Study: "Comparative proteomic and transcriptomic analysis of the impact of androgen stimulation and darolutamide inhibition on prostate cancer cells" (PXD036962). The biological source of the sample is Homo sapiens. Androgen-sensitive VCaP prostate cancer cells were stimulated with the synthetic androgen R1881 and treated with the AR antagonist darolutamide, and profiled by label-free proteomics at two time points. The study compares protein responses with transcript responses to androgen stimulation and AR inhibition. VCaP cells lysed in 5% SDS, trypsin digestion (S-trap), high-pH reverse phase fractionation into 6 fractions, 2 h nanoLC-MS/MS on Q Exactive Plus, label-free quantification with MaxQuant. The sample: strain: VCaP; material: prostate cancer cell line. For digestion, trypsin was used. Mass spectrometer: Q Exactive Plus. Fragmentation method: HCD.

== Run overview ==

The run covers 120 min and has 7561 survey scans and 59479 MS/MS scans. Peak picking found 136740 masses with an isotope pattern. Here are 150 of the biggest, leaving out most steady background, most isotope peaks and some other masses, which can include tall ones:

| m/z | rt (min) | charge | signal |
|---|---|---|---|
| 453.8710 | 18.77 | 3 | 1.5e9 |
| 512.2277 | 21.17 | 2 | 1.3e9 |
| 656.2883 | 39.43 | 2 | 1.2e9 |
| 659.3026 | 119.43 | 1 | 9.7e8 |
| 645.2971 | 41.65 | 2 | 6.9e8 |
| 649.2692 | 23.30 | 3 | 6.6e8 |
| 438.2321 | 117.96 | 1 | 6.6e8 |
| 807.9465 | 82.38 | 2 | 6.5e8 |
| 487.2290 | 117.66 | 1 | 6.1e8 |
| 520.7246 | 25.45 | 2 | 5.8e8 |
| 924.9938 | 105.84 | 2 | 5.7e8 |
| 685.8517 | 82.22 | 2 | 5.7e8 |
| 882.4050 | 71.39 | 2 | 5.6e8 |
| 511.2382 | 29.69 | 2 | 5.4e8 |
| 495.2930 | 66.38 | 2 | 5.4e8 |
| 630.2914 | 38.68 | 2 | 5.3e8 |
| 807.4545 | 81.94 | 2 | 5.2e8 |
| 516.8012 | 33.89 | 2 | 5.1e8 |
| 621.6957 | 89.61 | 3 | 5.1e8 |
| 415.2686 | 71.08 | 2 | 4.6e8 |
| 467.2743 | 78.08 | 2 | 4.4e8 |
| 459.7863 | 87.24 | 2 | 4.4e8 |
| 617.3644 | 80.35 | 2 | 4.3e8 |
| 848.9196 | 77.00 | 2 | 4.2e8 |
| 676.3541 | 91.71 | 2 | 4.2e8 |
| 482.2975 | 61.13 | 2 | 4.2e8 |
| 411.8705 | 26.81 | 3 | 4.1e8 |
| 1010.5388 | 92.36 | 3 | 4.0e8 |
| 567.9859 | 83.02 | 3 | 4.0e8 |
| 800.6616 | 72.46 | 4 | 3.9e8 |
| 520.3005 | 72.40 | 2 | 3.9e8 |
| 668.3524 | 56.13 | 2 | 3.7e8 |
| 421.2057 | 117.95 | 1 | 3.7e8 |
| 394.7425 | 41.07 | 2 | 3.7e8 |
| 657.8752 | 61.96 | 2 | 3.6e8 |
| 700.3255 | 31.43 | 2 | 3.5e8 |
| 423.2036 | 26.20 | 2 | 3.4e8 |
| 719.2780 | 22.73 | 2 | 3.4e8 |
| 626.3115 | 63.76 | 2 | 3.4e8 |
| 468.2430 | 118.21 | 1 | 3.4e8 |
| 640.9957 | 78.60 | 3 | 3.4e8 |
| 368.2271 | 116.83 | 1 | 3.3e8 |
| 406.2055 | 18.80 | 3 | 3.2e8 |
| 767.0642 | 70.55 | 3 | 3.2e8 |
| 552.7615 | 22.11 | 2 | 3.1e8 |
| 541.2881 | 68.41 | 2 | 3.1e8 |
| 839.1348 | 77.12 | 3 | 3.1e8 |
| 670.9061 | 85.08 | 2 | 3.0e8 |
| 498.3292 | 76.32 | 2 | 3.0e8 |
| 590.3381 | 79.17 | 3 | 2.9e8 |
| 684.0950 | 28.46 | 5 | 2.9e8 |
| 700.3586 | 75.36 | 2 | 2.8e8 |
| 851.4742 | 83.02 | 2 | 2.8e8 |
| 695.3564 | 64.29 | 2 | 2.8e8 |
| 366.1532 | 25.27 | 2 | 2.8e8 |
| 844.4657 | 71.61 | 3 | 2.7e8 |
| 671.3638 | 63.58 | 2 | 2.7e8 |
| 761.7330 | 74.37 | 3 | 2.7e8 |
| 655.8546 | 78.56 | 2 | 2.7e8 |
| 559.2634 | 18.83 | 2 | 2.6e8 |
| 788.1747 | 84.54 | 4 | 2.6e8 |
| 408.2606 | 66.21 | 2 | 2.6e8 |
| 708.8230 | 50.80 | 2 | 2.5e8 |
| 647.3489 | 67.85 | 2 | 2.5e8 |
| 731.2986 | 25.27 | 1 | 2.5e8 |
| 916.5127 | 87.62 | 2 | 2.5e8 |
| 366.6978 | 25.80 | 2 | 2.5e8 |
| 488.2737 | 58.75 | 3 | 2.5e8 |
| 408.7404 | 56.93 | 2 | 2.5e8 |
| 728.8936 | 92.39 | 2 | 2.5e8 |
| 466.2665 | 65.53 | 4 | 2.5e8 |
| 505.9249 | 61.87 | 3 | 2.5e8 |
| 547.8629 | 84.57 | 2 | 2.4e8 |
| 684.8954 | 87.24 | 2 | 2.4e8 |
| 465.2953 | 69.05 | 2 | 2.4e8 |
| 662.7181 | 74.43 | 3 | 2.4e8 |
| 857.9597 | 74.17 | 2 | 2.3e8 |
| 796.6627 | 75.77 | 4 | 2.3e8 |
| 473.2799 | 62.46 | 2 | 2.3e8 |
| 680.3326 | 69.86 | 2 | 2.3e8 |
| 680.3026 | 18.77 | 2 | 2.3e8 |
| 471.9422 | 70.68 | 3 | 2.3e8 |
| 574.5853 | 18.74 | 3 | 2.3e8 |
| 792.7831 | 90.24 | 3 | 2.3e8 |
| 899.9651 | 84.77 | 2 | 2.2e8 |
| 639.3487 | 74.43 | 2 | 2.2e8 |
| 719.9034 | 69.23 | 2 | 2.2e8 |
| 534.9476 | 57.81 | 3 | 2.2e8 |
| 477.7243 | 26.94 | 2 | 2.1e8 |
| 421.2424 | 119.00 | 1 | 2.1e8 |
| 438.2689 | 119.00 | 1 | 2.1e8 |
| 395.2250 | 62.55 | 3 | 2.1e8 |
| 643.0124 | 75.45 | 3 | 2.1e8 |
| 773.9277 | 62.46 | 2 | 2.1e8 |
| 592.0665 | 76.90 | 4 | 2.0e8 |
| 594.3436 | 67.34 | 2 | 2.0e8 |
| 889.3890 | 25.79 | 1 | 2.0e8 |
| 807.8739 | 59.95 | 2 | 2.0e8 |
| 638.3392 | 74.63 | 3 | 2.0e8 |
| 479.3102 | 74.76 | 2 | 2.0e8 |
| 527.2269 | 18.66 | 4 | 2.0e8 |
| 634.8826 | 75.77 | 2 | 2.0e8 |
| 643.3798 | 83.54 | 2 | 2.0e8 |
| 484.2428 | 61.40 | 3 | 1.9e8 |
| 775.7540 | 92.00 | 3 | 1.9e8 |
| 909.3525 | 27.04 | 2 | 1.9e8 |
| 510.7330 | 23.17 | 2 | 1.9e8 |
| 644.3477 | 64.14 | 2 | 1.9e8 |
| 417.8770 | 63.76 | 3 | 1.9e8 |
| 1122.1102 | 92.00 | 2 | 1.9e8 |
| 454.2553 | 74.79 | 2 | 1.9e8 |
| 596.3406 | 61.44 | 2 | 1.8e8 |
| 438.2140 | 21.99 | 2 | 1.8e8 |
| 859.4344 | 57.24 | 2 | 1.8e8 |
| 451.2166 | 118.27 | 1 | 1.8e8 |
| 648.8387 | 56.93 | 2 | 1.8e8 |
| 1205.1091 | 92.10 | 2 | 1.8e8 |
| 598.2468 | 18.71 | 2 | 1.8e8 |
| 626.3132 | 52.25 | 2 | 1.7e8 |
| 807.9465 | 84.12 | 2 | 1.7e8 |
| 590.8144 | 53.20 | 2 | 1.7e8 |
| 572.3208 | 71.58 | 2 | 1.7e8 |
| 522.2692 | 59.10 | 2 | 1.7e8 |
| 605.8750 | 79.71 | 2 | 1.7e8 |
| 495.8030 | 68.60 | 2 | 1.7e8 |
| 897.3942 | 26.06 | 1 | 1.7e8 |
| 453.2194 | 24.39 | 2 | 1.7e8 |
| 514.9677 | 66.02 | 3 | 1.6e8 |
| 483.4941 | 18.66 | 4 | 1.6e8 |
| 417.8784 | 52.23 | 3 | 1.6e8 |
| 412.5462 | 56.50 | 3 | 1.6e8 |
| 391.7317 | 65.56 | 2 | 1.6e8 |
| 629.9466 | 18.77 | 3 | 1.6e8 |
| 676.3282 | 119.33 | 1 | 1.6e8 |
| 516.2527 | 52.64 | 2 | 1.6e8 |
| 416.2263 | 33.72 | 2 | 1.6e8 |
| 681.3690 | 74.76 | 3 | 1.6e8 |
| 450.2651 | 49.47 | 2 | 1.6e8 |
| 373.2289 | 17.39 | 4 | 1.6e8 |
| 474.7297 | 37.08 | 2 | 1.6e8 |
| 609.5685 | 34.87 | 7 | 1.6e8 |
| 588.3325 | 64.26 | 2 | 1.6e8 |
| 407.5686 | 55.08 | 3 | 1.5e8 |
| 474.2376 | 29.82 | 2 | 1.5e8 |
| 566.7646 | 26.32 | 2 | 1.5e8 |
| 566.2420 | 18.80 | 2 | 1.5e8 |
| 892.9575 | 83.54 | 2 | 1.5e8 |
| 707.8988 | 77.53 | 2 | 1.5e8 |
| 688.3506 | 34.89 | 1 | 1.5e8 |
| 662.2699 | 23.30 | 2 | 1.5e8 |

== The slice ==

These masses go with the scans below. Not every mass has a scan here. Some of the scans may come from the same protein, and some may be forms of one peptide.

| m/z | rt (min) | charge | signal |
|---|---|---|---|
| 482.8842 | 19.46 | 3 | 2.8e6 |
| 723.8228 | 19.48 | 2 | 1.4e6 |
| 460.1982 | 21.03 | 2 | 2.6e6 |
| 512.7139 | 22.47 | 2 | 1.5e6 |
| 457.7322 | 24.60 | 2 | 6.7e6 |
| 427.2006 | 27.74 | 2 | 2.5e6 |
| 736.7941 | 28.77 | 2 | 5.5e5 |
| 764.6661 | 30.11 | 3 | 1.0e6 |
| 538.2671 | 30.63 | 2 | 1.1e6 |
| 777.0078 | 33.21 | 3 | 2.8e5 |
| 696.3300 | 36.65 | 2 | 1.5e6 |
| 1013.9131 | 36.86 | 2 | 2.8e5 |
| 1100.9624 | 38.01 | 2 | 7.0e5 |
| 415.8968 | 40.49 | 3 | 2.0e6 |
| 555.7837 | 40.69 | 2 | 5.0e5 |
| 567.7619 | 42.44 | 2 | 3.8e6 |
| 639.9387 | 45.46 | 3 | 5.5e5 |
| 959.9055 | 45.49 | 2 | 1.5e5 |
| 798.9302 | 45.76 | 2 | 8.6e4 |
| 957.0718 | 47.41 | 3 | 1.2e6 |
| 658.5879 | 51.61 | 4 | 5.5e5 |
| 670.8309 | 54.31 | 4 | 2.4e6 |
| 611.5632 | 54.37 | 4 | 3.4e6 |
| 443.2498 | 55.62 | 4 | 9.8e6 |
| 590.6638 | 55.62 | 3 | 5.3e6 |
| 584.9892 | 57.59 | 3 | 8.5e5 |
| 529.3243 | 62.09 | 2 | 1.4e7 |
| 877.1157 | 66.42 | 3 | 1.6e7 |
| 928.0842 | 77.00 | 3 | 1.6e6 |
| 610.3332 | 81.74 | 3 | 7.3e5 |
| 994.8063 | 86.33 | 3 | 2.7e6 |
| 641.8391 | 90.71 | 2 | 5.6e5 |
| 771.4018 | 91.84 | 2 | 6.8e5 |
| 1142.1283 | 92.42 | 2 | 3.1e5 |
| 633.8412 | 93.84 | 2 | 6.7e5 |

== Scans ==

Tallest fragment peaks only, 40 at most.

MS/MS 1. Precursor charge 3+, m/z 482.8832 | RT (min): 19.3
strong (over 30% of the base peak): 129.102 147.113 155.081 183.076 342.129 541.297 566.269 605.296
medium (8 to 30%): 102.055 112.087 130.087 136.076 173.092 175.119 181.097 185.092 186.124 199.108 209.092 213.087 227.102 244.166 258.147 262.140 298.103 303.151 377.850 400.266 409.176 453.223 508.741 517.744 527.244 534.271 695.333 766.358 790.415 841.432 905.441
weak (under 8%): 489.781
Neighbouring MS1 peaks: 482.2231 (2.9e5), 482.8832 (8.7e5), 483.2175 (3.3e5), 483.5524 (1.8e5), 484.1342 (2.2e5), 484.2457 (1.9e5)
Candidate sequences:
1. EADPEDGKPVM[+15.9949]DK - 99%
Source protein: Calpastatin (CAST, P20810)
Identified fragments:
mz,ion
102.055,a1
129.102,y1-H2O
130.087,y1-NH3
147.113,y1
173.092,a2
183.076,b2-H2O
185.092,int DP-CO
186.124,int GK
199.108,int PE-CO
209.092,int PE-H2O
213.087,int DP
227.102,int PE
262.140,y2
298.103,b3-H2O
303.151,y5^2
342.129,int DPE
377.850,y10^3
409.176,y3
453.223,y8^2
508.741,y9-H2O^2
517.744,y9^2
527.244,int PEDGK
534.271,y10-CH4SO^2
541.297,y5-CH4SO
566.269,y10^2
605.296,y5
790.415,y7
905.441,y8

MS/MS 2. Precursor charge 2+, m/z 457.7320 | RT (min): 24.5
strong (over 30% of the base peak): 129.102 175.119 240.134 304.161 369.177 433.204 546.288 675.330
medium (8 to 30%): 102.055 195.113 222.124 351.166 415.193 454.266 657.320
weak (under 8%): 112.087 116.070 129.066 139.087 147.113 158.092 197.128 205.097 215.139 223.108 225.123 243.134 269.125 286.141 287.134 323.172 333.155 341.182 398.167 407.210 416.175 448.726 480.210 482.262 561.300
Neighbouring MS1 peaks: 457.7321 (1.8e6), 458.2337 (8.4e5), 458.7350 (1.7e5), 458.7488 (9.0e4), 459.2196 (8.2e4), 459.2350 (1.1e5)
Candidate sequences:
1. [-17.0265]-QKEIEER - 99%
Source protein: Splicing factor 45 (RBM17, Q96I25) (or a close relative)
Identified fragments:
mz,ion
102.055,Imm-E
112.087,Imm-R-NH3
158.092,y1-NH3
175.119,y1
215.139,int EI-CO
222.124,b2-H2O
223.108,b2-NH3
225.123,int EI-H2O
240.134,b2
243.134,int EI
287.134,y2-NH3
304.161,y2
341.182,a3
351.166,b3-H2O
369.177,b3
415.193,y3-H2O
416.175,y3-NH3
433.204,y3
448.726,precursor-H2O^2
454.266,a4
482.262,b4
546.288,y4
657.320,y5-H2O
675.330,y5

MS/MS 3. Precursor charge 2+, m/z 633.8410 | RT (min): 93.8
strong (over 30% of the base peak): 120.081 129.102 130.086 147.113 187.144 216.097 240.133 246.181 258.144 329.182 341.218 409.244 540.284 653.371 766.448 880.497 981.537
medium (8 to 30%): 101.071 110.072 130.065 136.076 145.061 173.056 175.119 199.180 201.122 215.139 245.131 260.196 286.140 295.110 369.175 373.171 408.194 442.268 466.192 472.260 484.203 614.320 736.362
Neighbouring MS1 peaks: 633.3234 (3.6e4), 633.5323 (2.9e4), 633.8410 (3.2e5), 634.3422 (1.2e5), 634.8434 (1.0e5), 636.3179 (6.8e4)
Candidate sequences:
1. N[+0.9840]GITNLLMYVK - 98%
Source protein: Conserved oligomeric Golgi complex subunit 1 (COG1, Q8WTW3)
Identified fragments:
mz,ion
129.102,y1-H2O
130.086,y1-NH3
136.076,Imm-Y
145.061,a2
147.113,y1
173.056,b2
187.144,int IT-CO
215.139,int IT
216.097,int TN
245.131,int LM
246.181,y2
258.144,a3
286.140,b3
295.110,int MY
329.182,int ITN
341.218,int NLL
369.175,b4-H2O
408.194,int LMY
409.244,y3
442.268,int ITNL
472.260,int NLLM
484.203,b5-NH3
540.284,y4
614.320,b6
653.371,y5
766.448,y6
880.497,y7
981.537,y8

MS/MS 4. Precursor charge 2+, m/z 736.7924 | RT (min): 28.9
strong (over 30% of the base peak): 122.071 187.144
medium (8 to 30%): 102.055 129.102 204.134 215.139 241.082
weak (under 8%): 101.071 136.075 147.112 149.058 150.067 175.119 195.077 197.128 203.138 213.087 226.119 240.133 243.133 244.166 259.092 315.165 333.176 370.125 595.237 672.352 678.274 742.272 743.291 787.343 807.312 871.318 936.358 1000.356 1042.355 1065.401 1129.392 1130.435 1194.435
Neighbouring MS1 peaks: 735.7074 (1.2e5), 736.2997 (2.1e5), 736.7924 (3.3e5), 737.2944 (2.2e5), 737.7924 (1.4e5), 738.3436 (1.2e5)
Candidate sequences:
1. TLEEEEM[+15.9949]M[+15.9949]DEGK - 99%
Source protein: Mesoderm induction early response protein 3 (MIER3, Q7Z3K6)
Identified fragments:
mz,ion
102.055,Imm-E
129.102,y1-H2O
147.112,y1
187.144,a2
197.128,b2-H2O
204.134,y2
215.139,b2
315.165,y3-H2O
333.176,y3
595.237,y5
678.274,y6-CH4SO
742.272,y6
807.312,y7-CH4SO
871.318,y7
936.358,y8-CH4SO
1000.356,y8
1065.401,y9-CH4SO
1129.392,y9
1194.435,y10-CH4SO

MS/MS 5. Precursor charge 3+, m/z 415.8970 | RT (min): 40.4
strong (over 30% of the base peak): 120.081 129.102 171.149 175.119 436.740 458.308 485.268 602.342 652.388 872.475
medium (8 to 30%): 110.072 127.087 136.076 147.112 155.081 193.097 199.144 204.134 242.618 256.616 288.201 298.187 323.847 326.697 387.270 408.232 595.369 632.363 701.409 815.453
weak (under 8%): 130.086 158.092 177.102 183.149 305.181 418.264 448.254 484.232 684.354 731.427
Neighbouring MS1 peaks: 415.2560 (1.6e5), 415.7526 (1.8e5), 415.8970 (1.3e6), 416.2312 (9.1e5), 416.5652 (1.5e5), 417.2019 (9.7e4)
Candidate sequences:
1. LYPGNQVLWR - 98%
Source protein: Nuclear exosome regulator NRDE2 (NRDE2, Q9H7Z3)
Identified fragments:
mz,ion
136.076,Imm-Y
158.092,y1-NH3
175.119,y1
323.847,y8^3
408.232,y6^2
436.740,y7^2
485.268,y8^2
701.409,y5
815.453,y6
872.475,y7

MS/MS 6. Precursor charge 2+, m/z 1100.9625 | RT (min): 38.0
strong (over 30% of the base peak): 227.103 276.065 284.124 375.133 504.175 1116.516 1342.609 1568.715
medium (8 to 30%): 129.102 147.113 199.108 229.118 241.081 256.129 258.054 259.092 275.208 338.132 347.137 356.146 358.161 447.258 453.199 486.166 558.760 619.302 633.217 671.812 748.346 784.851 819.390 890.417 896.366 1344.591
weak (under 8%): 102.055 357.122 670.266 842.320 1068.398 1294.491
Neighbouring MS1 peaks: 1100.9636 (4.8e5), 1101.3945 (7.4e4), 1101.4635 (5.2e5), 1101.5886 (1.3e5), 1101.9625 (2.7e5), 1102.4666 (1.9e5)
Candidate sequences:
1. [+27.9949]-SC[+57.0215]VEEPEPEPEAAEGDGDKK - 90%
Source protein: Hepatoma-derived growth factor (HDGF, P51858)
Identified fragments:
mz,ion
102.055,Imm-E
129.102,y1-H2O
147.113,y1
199.108,int EP-CO
227.103,int EP
229.118,int VE
241.081,int EE-H2O
258.054,b2-H2O
259.092,int EE
275.208,y2
276.065,b2
338.132,int EEP-H2O
347.137,a3
356.146,int EEP
357.122,b3-H2O
358.161,int VEE
375.133,b3
447.258,y4
453.199,int EPEP
486.166,b4-H2O
504.175,b4
558.760,y11^2
619.302,y6
633.217,b5
671.812,y13^2
748.346,y7
784.851,y15^2
819.390,y8
890.417,y9
1116.516,y11
1342.609,y13
1568.715,y15

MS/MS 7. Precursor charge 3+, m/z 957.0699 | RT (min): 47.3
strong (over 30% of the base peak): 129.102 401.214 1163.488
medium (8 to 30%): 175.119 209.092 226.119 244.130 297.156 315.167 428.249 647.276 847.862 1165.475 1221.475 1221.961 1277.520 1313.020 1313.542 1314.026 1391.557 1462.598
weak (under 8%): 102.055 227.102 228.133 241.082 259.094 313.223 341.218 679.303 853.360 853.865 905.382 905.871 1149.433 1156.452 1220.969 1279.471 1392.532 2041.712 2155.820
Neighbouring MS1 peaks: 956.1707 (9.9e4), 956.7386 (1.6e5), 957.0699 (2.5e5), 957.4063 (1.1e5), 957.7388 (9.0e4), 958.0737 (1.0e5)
Candidate sequences:
1. DKALEEEEDDRPYDPEEEYDPER picked at isotope +1 - 90%
Source protein: Death-inducer obliterator 1 (DIDO1, Q9BTC0)
Identified fragments:
mz,ion
102.055,Imm-E
175.119,y1
226.119,b2-H2O
227.102,b2-NH3
241.082,int EE-H2O
244.130,b2
259.094,int EE
297.156,b3-H2O
313.223,int KAL
315.167,b3
401.214,y3
428.249,b4
679.303,y5
847.862,y13^2
853.360,b14^2
853.865,b14^2 M+1
905.382,y14^2
1156.452,y18^2
1163.488,y9
1220.969,y19^2
1221.475,y19^2 M+1
1277.520,y20^2
1313.020,y21^2
1313.542,b11-NH3

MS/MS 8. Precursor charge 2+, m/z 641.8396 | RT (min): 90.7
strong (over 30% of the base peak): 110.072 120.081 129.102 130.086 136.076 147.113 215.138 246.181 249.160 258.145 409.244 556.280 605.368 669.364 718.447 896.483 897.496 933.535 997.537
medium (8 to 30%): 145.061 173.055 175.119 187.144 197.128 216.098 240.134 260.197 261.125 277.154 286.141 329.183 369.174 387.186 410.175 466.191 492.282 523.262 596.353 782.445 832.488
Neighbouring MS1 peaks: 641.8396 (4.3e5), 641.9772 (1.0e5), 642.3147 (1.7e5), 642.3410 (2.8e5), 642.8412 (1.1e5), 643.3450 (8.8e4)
Compared with scan 3, this peptide measures about 16.00 Da heavier. Recurring here: scan 3's b2, b3, y1, y2 and y3. Shifted by that mass: scan 3's y4 to 556.280, y5 to 669.364, y6 to 782.445, y7 to 896.483, y8 to 997.537.
Candidate sequences:
1. N[+0.9840]GITNLLM[+15.9949]YVK - 98%
Source protein: Conserved oligomeric Golgi complex subunit 1 (COG1, Q8WTW3)
Identified fragments:
mz,ion
129.102,y1-H2O
130.086,y1-NH3
136.076,Imm-Y
145.061,a2
147.113,y1
173.055,b2
187.144,int IT-CO
197.128,int IT-H2O
215.138,int IT
216.098,int TN
246.181,y2
258.145,a3
261.125,int LM[+15.9949]
286.141,b3
329.183,int ITN
369.174,b4-H2O
387.186,b4
409.244,y3
410.175,int M[+15.9949]YV
492.282,y4-CH4SO
556.280,y4
605.368,y5-CH4SO
669.364,y5
718.447,y6-CH4SO
782.445,y6
832.488,y7-CH4SO
896.483,y7
933.535,y8-CH4SO
997.537,y8

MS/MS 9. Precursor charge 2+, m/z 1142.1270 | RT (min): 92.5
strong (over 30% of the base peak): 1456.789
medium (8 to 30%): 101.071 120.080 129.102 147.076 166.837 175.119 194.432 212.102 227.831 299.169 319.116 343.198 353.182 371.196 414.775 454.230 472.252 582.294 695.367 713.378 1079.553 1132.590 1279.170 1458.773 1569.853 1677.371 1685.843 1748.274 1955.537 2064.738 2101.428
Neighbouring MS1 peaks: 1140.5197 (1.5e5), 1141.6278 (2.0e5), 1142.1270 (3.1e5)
Candidate sequences:
1. ELQTQILPGAVGFVAQLNVER picked at isotope +1 - 90%
Source protein: GDP-D-glucose phosphorylase 1 (GDPGP1, Q6ZNW5)
Identified fragments:
mz,ion
101.071,Imm-Q
120.080,Imm-F
175.119,y1
299.169,int VAQ
343.198,a3
353.182,b3-H2O
371.196,b3
454.230,b4-H2O
582.294,b5-H2O
695.367,b6-H2O
713.378,b6
1132.590,y10
1456.789,y14
1569.853,y15

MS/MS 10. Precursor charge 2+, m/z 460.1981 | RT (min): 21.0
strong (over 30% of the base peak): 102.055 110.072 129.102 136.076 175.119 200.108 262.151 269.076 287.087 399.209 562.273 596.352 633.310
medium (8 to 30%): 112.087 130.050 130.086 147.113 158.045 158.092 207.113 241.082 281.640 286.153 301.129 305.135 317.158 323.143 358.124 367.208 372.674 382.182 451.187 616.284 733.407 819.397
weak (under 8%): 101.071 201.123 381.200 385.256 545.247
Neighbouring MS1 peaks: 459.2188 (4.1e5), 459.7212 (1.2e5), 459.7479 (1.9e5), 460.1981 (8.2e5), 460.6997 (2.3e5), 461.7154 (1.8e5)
Candidate sequences:
1. [+27.9949]-EEAYHSR - 90%
Source protein: Heterogeneous nuclear ribonucleoprotein U-like protein 2 (HNRNPUL2, Q1KMD3)
Identified fragments:
mz,ion
102.055,Imm-E
110.072,Imm-H
112.087,Imm-R-NH3
130.050,a1
136.076,Imm-Y
158.045,b1
158.092,y1-NH3
175.119,y1
262.151,y2
269.076,b2-H2O
281.640,y4^2
287.087,b2
301.129,int YH
317.158,y5^2
358.124,b3
372.674,y6-H2O^2
381.200,y3-H2O
382.182,y3-NH3
399.209,y3
545.247,y4-NH3
562.273,y4
616.284,y5-NH3
633.310,y5

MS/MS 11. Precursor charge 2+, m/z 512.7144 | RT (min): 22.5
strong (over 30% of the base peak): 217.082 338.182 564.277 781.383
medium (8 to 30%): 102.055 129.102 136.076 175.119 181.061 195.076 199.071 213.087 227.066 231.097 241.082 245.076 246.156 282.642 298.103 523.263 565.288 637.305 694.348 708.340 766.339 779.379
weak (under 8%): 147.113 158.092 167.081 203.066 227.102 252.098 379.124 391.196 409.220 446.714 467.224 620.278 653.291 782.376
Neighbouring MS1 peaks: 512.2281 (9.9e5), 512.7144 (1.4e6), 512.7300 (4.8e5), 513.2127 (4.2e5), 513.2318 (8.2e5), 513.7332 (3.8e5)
Candidate sequences:
1. EESDPEYR - 99%
Source protein: WD repeat-containing protein 7 (WDR7, Q9Y4E6)
Identified fragments:
mz,ion
102.055,a1
136.076,Imm-Y
158.092,y1-NH3
175.119,y1
199.071,int ES-H2O
203.066,int SD
213.087,int DP
217.082,int ES
227.102,int PE
231.097,a2
241.082,b2-H2O
282.642,y4^2
338.182,y2
467.224,y3
564.277,y4
766.339,y6

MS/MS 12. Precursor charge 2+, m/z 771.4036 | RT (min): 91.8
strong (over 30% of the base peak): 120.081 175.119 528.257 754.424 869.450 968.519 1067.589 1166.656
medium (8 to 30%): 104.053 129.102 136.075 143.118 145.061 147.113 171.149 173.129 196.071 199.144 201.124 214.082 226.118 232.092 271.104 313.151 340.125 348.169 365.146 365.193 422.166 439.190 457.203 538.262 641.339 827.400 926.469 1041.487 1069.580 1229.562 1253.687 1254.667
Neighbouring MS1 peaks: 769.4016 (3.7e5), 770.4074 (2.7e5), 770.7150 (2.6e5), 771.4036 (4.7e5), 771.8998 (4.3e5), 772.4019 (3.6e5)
Candidate sequences:
1. GSSGSVVVDLLYW[+3.9949]R - 90%
Source protein: a variant or close relative of Reticulon-4 (RTN4, Q9NQC3)
Identified fragments:
mz,ion
136.075,Imm-Y
145.061,b2
171.149,int VV-CO
175.119,y1
199.144,int VV
214.082,b3-H2O
232.092,b3
271.104,b4-H2O
348.169,y2-NH3
365.193,y2
457.203,b6-H2O
528.257,y3
641.339,y4
754.424,y5
869.450,y6
968.519,y7
1067.589,y8
1166.656,y9
1253.687,y10

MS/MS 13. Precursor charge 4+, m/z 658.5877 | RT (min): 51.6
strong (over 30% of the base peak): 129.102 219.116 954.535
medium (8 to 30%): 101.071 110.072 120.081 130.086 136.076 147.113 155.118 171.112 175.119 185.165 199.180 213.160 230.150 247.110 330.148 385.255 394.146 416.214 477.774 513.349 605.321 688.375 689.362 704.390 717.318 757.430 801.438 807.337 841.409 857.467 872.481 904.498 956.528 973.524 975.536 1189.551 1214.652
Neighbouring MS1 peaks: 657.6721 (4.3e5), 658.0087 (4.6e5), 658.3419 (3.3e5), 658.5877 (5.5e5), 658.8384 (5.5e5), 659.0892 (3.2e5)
Candidate sequences:
1. TKPQDM[+15.9949]ISAGGESVAGITAISGKPGDK - 90%
Source protein: Calpastatin (CAST, P20810)
Identified fragments:
mz,ion
101.071,Imm-Q
129.102,y1-H2O
130.086,y1-NH3
147.113,y1
230.150,b2
416.214,y4
688.375,y7
717.318,b6
801.438,y8
872.481,y9
973.524,y10
1214.652,y13

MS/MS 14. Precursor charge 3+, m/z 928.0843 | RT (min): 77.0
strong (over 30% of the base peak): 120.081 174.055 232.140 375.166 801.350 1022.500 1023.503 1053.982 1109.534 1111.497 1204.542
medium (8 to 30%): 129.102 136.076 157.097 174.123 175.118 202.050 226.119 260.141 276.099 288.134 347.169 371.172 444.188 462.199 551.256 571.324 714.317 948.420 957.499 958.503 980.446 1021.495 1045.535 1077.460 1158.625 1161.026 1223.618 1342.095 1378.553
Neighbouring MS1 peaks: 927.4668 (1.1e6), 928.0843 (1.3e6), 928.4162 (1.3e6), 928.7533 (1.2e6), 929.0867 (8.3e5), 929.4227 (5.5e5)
Candidate sequences:
1. VGW[+31.9898]SVDFSRPQLGEDEFSYGFDGR - 90%
Source protein: Heterogeneous nuclear ribonucleoprotein U-like protein 2 (HNRNPUL2, Q1KMD3)
Identified fragments:
mz,ion
120.081,Imm-F
129.102,a2
136.076,Imm-Y
157.097,b2
175.118,y1
226.119,int PQ
232.140,y2
276.099,int GW[+31.9898]
347.169,y3
375.166,b3
444.188,b4-H2O
462.199,b4
551.256,y5
714.317,y6
801.350,y7
948.420,y8
980.446,y17^2
1053.982,y18^2
1077.460,y9
1111.497,y19^2
1161.026,y20^2
1204.542,y21^2
1342.095,y23^2
1378.553,y12

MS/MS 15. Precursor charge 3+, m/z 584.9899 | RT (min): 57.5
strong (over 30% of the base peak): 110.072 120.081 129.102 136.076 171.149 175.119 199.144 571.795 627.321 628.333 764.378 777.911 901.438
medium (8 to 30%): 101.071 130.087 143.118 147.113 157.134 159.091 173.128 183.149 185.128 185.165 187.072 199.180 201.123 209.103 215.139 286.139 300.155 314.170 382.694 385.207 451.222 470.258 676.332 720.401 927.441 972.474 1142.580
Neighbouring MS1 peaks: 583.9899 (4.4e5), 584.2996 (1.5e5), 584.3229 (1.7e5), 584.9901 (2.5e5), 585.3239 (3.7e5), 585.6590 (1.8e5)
Candidate sequences:
1. VVDAILGLAHHGN[-17.0265]GQLR - 55%
2. VVDAILGLAHHGNGQ[-17.0265]LR - 15%
The fragments leave the site open.
Source protein: Probable cysteine--tRNA ligase, mitochondrial (CARS2, Q9HA77), if the peptide is right
Identified fragments, taking the likeliest candidate:
mz,ion
101.071,Imm-Q
110.072,Imm-H
157.134,int AI-CO
171.149,a2
175.119,y1
185.128,int AI
187.072,int DA
199.144,b2
209.103,int AH
286.139,int VDA
300.155,int DAI
314.170,b3
382.694,y7^2
385.207,b4
451.222,y8^2
571.795,y11^2
627.321,y6
628.333,y12^2
720.401,y14^2
764.378,y7
777.911,y15^2
901.438,y8
972.474,y9
1142.580,y11

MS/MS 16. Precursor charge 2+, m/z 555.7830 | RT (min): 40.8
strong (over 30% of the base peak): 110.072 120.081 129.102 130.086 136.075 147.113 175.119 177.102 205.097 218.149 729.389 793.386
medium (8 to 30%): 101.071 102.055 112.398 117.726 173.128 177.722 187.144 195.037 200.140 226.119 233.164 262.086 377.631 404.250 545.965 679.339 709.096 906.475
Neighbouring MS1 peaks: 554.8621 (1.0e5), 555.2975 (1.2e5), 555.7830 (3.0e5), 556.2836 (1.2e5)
Candidate sequences:
1. GFINM[+15.9949]QSVAK - 99%
Source protein: Death-inducer obliterator 1 (DIDO1, Q9BTC0)
Identified fragments:
mz,ion
101.071,Imm-Q
120.081,Imm-F
129.102,y1-H2O
130.086,y1-NH3
147.113,y1
177.102,a2
200.140,y2-H2O
205.097,b2
218.149,y2
262.086,int NM[+15.9949]
404.250,y4
679.339,y6
729.389,y7-CH4SO
793.386,y7
906.475,y8

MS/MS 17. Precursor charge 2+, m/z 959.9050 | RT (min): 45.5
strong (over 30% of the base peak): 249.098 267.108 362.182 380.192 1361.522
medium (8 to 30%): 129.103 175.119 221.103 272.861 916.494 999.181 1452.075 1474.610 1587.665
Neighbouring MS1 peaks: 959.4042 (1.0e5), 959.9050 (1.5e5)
Candidate sequences:
1. EHLLDDEEEDEEIM[+15.9949]R picked at isotope +1 - 60%
Source protein: WD repeat-containing protein 7 (WDR7, Q9Y4E6), if the peptide is right
Identified fragments:
mz,ion
175.119,y1
249.098,b2-H2O
267.108,b2
362.182,b3-H2O
380.192,b3
1474.610,y12-CH4SO

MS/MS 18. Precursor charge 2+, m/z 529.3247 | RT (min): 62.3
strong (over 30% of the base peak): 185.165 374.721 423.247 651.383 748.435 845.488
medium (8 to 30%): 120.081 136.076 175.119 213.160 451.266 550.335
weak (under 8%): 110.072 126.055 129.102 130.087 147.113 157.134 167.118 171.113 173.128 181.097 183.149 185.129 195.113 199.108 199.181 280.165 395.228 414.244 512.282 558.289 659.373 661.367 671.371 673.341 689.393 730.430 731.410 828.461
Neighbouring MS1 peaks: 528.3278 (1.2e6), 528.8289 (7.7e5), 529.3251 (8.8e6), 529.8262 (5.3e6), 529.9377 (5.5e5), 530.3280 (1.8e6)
Candidate sequences:
1. VLPPTVYLR - 99%
Source protein: Probable cysteine--tRNA ligase, mitochondrial (CARS2, Q9HA77)
Identified fragments:
mz,ion
136.076,Imm-Y
167.118,int PP-CO
171.113,int PT-CO
175.119,y1
181.097,int PT-H2O
185.165,a2
195.113,int PP
199.108,int PT
213.160,b2
374.721,y6^2
395.228,int PPTV
414.244,y7-H2O^2
423.247,y7^2
451.266,y3
550.335,y4
558.289,int PPTVY
651.383,y5
671.371,int PPTVYL
730.430,y6-H2O
731.410,y6-NH3
748.435,y6
828.461,y7-NH3
845.488,y7

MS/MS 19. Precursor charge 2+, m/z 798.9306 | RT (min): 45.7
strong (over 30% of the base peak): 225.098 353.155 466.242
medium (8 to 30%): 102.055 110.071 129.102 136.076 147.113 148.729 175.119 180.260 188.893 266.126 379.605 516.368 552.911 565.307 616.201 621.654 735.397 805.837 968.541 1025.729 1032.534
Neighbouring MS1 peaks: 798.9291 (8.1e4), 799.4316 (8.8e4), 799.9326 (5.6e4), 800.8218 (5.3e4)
Candidate sequences:
1. SHQLVVQLM[+15.9949]QQAAK - 90%
Source protein: Membrane-associated guanylate kinase, WW and PDZ domain-containing protein 1 (MAGI1, Q96QZ7)
Identified fragments:
mz,ion
110.071,Imm-H
129.102,y1-H2O
147.113,y1
225.098,b2
266.126,int HQ
353.155,b3
466.242,b4
565.307,b5
1032.534,y9

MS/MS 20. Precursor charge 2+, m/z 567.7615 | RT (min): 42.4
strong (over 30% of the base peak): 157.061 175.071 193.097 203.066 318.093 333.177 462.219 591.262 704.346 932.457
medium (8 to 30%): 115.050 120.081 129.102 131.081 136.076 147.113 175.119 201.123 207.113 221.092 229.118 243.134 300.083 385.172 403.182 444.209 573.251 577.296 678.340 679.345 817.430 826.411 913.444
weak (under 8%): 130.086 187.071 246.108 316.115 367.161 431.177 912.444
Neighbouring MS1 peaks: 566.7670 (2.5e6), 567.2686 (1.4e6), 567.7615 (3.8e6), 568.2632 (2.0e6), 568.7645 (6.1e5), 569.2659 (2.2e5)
Candidate sequences:
1. SDDILEEGEK - 99%
Source protein: tRNA (guanine(27)-N(2))-dimethyltransferase (TRMT1L, Q7Z2T5)
Identified fragments:
mz,ion
129.102,y1-H2O
130.086,y1-NH3
147.113,y1
175.071,a2
187.071,int EG
201.123,int DI-CO
203.066,b2
229.118,int DI
243.134,int LE
300.083,b3-H2O
316.115,int EEG
318.093,b3
333.177,y3
403.182,a4
431.177,b4
444.209,y4-H2O
462.219,y4
573.251,y5-H2O
591.262,y5
704.346,y6
817.430,y7
932.457,y8

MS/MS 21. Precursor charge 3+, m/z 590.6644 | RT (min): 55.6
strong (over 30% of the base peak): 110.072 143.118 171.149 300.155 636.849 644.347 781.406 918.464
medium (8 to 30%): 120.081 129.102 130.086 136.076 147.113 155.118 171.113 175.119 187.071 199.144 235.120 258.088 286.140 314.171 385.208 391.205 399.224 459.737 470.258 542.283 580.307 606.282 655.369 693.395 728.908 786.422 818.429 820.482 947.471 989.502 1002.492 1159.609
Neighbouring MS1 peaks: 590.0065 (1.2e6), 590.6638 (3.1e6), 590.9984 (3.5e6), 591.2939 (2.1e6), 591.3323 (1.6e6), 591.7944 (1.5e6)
Candidate sequences:
1. VVDAILGLAHHGNGQLR - 99%
Source protein: Probable cysteine--tRNA ligase, mitochondrial (CARS2, Q9HA77)
Identified fragments:
mz,ion
110.072,Imm-H
143.118,int LG-CO
171.113,int LG
171.149,a2
175.119,y1
187.071,int DA
199.144,b2
286.140,int VDA
300.155,int DAI
314.171,b3
385.208,b4
391.205,y7^2
399.224,int VDAI
459.737,y8^2
580.307,y11^2
636.849,y12^2
644.347,y6
693.395,y13^2
728.908,y14^2
781.406,y7
786.422,y15^2
918.464,y8
989.502,y9
1159.609,y11

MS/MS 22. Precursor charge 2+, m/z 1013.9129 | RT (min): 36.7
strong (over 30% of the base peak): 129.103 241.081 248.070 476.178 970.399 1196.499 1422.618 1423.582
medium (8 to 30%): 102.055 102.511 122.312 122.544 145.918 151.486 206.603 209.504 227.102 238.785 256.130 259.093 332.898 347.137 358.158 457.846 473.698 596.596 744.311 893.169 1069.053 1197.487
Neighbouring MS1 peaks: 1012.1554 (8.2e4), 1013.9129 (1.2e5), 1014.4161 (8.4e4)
Candidate sequences:
1. SC[+57.0215]VEEPEPEPEAAEGD[-18.0106]GDK - 20%
2. SC[+57.0215]VEEPEPEPEAAEGDGD[-18.0106]K - 15%
The fragments leave the site open.
Source protein: Hepatoma-derived growth factor (HDGF, P51858), if the peptide is right
Identified fragments, taking the likeliest candidate:
mz,ion
102.055,Imm-E
129.103,y1-H2O
227.102,int EP
241.081,int EE-H2O
248.070,b2
259.093,int EE
347.137,b3
358.158,int VEE
476.178,b4
744.311,y8
970.399,y10
1196.499,y12

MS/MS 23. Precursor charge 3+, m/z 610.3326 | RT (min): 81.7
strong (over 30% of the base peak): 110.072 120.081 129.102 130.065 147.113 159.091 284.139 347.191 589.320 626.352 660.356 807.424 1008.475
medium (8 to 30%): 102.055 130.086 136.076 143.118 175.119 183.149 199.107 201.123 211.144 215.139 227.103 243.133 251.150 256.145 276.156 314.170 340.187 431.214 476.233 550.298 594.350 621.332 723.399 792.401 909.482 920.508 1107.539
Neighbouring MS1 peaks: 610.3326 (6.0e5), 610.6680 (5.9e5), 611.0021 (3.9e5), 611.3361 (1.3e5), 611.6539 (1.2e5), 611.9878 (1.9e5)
Candidate sequences:
1. SAKPLEPWLFAIEAEK - 99%
Source protein: Nuclear exosome regulator NRDE2 (NRDE2, Q9H7Z3)
Identified fragments:
mz,ion
102.055,Imm-E
120.081,Imm-F
129.102,y1-H2O
130.086,y1-NH3
147.113,y1
159.091,Imm-W
183.149,int PL-CO
199.107,int EP-CO
211.144,int PL
215.139,int LE-CO
227.103,int EP
243.133,int LE
256.145,int PW-CO
276.156,y2
284.139,int PW
314.170,int AIE
340.187,int PLE
347.191,y3
476.233,y4
589.320,y5
626.352,b6
660.356,y6
723.399,b7
807.424,y7
909.482,b8
920.508,y8

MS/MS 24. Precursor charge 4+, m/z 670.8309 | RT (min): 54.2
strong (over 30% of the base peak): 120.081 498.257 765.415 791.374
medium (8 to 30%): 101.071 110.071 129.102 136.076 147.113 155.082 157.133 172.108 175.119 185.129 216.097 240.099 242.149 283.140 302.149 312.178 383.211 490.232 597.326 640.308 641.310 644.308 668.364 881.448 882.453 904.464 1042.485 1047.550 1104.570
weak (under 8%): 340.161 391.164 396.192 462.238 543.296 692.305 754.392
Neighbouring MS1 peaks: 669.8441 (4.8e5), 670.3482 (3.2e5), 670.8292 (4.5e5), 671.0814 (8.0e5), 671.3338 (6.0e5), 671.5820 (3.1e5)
Candidate sequences:
1. M[+15.9949]KDVPGFLQQSQNSGPGQPAVWHR - 99%
Source protein: 26S proteasome non-ATPase regulatory subunit 13 (PSMD13, Q9UNM6)
Identified fragments:
mz,ion
101.071,Imm-Q
110.071,Imm-H
120.081,Imm-F
155.082,int PG
175.119,y1
216.097,int QS
242.149,int LQ
283.140,int PGQ
302.149,int PGF
312.178,y2
340.161,int GPGQ
383.211,y6^2
391.164,b3
396.192,b7^2
462.238,a4
490.232,b4
498.257,y3
543.296,int PGFLQ
597.326,y4
644.308,b6
668.364,y5
765.415,y6
791.374,b7
904.464,b8
1047.550,y9
1104.570,y10

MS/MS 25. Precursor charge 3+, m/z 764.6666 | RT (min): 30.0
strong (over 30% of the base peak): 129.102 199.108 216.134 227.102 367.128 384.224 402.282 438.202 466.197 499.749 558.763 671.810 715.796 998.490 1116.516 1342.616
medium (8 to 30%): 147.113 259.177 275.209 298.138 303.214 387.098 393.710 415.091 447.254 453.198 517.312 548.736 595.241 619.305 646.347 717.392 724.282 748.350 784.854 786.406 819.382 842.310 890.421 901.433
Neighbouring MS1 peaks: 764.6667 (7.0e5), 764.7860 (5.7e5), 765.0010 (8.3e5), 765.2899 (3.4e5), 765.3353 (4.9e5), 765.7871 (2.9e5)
Relative to scan 6, the neutral mass is about 91.07 Da heavier. The peaks in common include that scan's y7, y8, y9, y11, y11^2, y13, y13^2 and y15^2. Moved by the same mass: that scan's b2 to 367.128 (b3 here), b3 to 466.197 (b4 here), b4 to 595.241 (b5 here), b5 to 724.282 (b6 here).
Candidate sequences:
1. KSC[+47.9847]VEEPEPEPEAAEGDGDKK - 85%
Source protein: Hepatoma-derived growth factor (HDGF, P51858)
Identified fragments:
mz,ion
129.102,y1-H2O
147.113,y1
199.108,b2-NH3
216.134,b2
227.102,int EP
275.209,y2
298.138,int PEA
367.128,b3
438.202,a4
447.254,y4
453.198,int EPEP
466.197,b4
558.763,y11^2
595.241,b5
619.305,y6
671.810,y13^2
724.282,b6
748.350,y7
784.854,y15^2
819.382,y8
890.421,y9
1116.516,y11
1342.616,y13

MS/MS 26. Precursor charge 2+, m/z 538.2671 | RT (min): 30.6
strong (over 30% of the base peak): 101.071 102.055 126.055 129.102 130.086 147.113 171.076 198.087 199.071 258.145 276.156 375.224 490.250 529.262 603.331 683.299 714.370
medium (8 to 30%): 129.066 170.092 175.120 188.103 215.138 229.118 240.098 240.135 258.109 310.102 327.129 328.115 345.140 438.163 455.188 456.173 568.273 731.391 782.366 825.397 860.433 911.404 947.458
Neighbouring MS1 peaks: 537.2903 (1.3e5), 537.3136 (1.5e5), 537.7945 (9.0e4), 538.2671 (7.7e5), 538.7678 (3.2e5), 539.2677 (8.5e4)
Candidate sequences:
1. QSEQLDVEK - 99%
Source protein: GRIP and coiled-coil domain-containing protein 2 (GCC2, Q8IWJ2)
Identified fragments:
mz,ion
101.071,a1
102.055,Imm-E
129.102,y1-H2O
130.086,y1-NH3
147.113,y1
188.103,a2
198.087,b2-H2O
199.071,b2-NH3
229.118,int LD
240.098,int EQ-H2O
258.109,int EQ
258.145,y2-H2O
276.156,y2
327.129,b3-H2O
328.115,b3-NH3
345.140,b3
375.224,y3
455.188,b4-H2O
456.173,b4-NH3
490.250,y4
529.262,precursor-H2O^2
568.273,b5-H2O
603.331,y5
683.299,b6-H2O
714.370,y6-NH3
731.391,y6
782.366,b7-H2O
860.433,y7
911.404,b8-H2O
947.458,y8

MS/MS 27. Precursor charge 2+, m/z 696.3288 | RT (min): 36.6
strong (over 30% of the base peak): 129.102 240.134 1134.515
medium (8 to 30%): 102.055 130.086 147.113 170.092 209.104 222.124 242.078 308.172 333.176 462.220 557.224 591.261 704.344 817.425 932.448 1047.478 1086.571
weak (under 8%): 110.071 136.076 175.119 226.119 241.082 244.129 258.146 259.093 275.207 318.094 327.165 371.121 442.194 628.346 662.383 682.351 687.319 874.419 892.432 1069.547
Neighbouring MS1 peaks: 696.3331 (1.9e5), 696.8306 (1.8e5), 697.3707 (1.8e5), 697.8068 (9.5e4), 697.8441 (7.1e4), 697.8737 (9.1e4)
Relative to scan 20, this peptide measures about 257.13 Da heavier. The peaks in common include scan 20's y1, y3, y4, y5, y6, y7 and y8.
Candidate sequences:
1. EKSDDILEEGEK - 99%
Source protein: tRNA (guanine(27)-N(2))-dimethyltransferase (TRMT1L, Q7Z2T5)
Identified fragments:
mz,ion
102.055,a1
129.102,y1-H2O
130.086,y1-NH3
147.113,y1
240.134,b2-H2O
241.082,int EE-H2O
258.146,b2
259.093,int EE
318.094,int SDD
327.165,b3-H2O
333.176,y3
442.194,b4-H2O
462.220,y4
557.224,b5-H2O
591.261,y5
687.319,precursor-H2O^2
704.344,y6
817.425,y7
932.448,y8
1047.478,y9
1134.515,y10

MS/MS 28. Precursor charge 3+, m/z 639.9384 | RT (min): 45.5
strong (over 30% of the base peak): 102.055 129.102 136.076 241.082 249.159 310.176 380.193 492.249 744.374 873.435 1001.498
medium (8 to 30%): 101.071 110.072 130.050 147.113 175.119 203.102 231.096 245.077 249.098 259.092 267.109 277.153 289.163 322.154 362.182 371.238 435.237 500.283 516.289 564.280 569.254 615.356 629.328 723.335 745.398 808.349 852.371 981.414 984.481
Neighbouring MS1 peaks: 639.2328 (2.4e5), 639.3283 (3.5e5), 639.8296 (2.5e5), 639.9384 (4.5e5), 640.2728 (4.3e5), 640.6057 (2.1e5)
Candidate sequences:
1. EHLLDDEEEDEEIM[+15.9949]R - 99%
Source protein: WD repeat-containing protein 7 (WDR7, Q9Y4E6)
Identified fragments:
mz,ion
102.055,a1
110.072,Imm-H
175.119,y1
249.098,b2-H2O
267.109,b2
322.154,y2
362.182,b3-H2O
371.238,y3-CH4SO
380.193,b3
435.237,y3
500.283,y4-CH4SO
564.280,y4
629.328,y5-CH4SO
723.335,b6
808.349,y6
852.371,b7
981.414,b8

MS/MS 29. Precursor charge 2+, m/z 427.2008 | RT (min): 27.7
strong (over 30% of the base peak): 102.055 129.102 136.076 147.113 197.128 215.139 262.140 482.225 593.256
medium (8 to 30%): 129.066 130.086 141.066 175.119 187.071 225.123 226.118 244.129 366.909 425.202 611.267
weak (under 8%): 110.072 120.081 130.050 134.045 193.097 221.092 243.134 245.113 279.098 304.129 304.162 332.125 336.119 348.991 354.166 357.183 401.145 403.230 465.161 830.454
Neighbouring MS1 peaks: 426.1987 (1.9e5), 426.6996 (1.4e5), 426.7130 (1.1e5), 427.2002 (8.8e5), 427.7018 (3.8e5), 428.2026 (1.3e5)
Candidate sequences:
1. ELEGYDK - 99%
Source protein: Leucine-rich repeat-containing protein 57 (LRRC57, Q8N9N7)
Identified fragments:
mz,ion
102.055,a1
129.102,y1-H2O
130.086,y1-NH3
136.076,Imm-Y
147.113,y1
187.071,int EG
193.097,int GY-CO
215.139,a2
221.092,int GY
225.123,b2-H2O
243.134,b2
244.129,y2-H2O
245.113,y2-NH3
262.140,y2
279.098,int YD
336.119,int GYD
354.166,b3-H2O
425.202,y3
465.161,int EGYD
482.225,y4
593.256,y5-H2O
611.267,y5

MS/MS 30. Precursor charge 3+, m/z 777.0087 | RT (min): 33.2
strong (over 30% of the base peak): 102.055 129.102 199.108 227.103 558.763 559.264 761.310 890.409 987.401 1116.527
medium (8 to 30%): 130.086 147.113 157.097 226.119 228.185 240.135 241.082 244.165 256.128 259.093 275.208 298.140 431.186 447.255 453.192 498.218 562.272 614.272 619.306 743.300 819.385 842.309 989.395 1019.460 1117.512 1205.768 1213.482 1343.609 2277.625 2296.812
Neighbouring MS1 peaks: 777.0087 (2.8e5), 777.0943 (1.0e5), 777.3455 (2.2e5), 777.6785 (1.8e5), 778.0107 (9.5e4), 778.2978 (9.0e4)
Relative to scan 6, this peptide measures about 128.09 Da heavier. Recurring here: that scan's y1, y2, y4, y6, y8, y9, y11 and y11^2. Shifted by that mass: that scan's b5 to 761.310 (b6 here).
Candidate sequences:
1. [+27.9949]-KSC[+57.0215]VEEPEPEPEAAEGDGDKK - 85%
2. KS[+27.9949]C[+57.0215]VEEPEPEPEAAEGDGDKK - 5%
The fragments leave the site open.
Source protein: Hepatoma-derived growth factor (HDGF, P51858)
Identified fragments, taking the likeliest candidate:
mz,ion
102.055,Imm-E
129.102,a1
130.086,y1-NH3
147.113,y1
157.097,b1
226.119,b2-H2O
227.103,b2-NH3
241.082,int EE-H2O
259.093,int EE
275.208,y2
298.140,int PEA
447.255,y4
498.218,int PEAAE
558.763,y11^2
559.264,y11^2 M+1
562.272,y5
614.272,b5-H2O
619.306,y6
743.300,b6-H2O
761.310,b6
819.385,y8
890.409,y9
987.401,b8
1019.460,y10
1116.527,y11
1213.482,b10

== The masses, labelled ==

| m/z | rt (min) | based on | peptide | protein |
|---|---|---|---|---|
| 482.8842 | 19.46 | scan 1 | EADPEDGKPVM[+15.9949]DK | CAST |
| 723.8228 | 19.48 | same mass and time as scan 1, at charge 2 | EADPEDGKPVM[+15.9949]DK | CAST |
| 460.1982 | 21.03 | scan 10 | [+27.9949]-EEAYHSR | HNRNPUL2 |
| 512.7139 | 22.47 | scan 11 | EESDPEYR | WDR7 |
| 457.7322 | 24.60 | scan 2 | [-17.0265]-QKEIEER | RBM17 (or a close relative) |
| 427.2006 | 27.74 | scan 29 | ELEGYDK | LRRC57 |
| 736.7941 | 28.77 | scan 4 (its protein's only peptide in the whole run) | TLEEEEM[+15.9949]M[+15.9949]DEGK | MIER3 (rests on one peptide) |
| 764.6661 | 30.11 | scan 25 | KSC[+47.9847]VEEPEPEPEAAEGDGDKK | HDGF |
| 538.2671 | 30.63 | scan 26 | QSEQLDVEK | GCC2 |
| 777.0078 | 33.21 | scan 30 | [+27.9949]-KSC[+57.0215]VEEPEPEPEAAEGDGDKK (site uncertain) | HDGF |
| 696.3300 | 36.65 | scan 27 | EKSDDILEEGEK | TRMT1L |
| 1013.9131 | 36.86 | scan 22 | SC[+57.0215]VEEPEPEPEAAEGD[-18.0106]GDK (only a guess) | HDGF, if the peptide is right |
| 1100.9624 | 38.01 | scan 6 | [+27.9949]-SC[+57.0215]VEEPEPEPEAAEGDGDKK | HDGF |
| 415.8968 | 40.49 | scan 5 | LYPGNQVLWR | NRDE2 |
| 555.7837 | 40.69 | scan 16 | GFINM[+15.9949]QSVAK | DIDO1 |
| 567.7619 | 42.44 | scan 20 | SDDILEEGEK | TRMT1L |
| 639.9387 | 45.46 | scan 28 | EHLLDDEEEDEEIM[+15.9949]R | WDR7 |
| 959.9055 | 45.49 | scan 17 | EHLLDDEEEDEEIM[+15.9949]R picked at isotope +1 (uncertain) | WDR7, if the peptide is right |
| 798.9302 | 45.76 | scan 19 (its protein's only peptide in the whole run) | SHQLVVQLM[+15.9949]QQAAK | MAGI1 (rests on one peptide) |
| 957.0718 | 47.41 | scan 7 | DKALEEEEDDRPYDPEEEYDPER picked at isotope +1 | DIDO1 |
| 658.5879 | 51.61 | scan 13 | TKPQDM[+15.9949]ISAGGESVAGITAISGKPGDK | CAST |
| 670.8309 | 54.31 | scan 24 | M[+15.9949]KDVPGFLQQSQNSGPGQPAVWHR | PSMD13 |
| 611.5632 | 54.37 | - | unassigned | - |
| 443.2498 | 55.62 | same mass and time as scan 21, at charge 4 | VVDAILGLAHHGNGQLR | CARS2 |
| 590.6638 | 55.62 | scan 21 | VVDAILGLAHHGNGQLR | CARS2 |
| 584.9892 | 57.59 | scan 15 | VVDAILGLAHHGN[-17.0265]GQLR (uncertain) | CARS2, if the peptide is right |
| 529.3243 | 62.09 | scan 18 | VLPPTVYLR | CARS2 |
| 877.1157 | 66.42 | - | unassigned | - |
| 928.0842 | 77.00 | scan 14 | VGW[+31.9898]SVDFSRPQLGEDEFSYGFDGR | HNRNPUL2 |
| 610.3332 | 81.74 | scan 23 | SAKPLEPWLFAIEAEK | NRDE2 |
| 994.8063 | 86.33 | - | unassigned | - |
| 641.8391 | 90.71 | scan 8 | N[+0.9840]GITNLLM[+15.9949]YVK | COG1 |
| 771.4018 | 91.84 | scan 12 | GSSGSVVVDLLYW[+3.9949]R | a variant or close relative of RTN4 |
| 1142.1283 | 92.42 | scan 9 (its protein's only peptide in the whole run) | ELQTQILPGAVGFVAQLNVER picked at isotope +1 | GDPGP1 (rests on one peptide) |
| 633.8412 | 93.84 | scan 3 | N[+0.9840]GITNLLMYVK | COG1 |

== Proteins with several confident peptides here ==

- Scans 1 and 13: 2 peptides of Calpastatin (CAST, P20810). These scans cover residues 101-127 and 445-457 of its 708 residues.
- Scans 5 and 23: 2 peptides of Nuclear exosome regulator NRDE2 (NRDE2, Q9H7Z3). These scans cover residues 993-1002 and 1027-1042 of its 1164 residues.
- Scans 6, 25 and 30: 2 peptides of Hepatoma-derived growth factor (HDGF, P51858). These scans cover residues 106-126 of its 240 residues. Scan 22 may belong here too.
- Scans 7 and 16: 2 peptides of Death-inducer obliterator 1 (DIDO1, Q9BTC0). These scans cover residues 1059-1068 and 1373-1395 of its 2240 residues.
- Scans 10 and 14: 2 peptides of Heterogeneous nuclear ribonucleoprotein U-like protein 2 (HNRNPUL2, Q1KMD3). These scans cover residues 219-225 and 316-339 of its 747 residues.
- Scans 11 and 28: 2 peptides of WD repeat-containing protein 7 (WDR7, Q9Y4E6). These scans cover residues 756-770 and 774-781 of its 1490 residues. Scan 17 may belong here too.
- Scans 18 and 21: 2 peptides of Probable cysteine--tRNA ligase, mitochondrial (CARS2, Q9HA77). These scans cover residues 156-164 and 419-435 of its 564 residues. Scan 15 may belong here too.
- Scans 20 and 27: 2 peptides of tRNA (guanine(27)-N(2))-dimethyltransferase (TRMT1L, Q7Z2T5). These scans cover residues 335-346 of its 733 residues.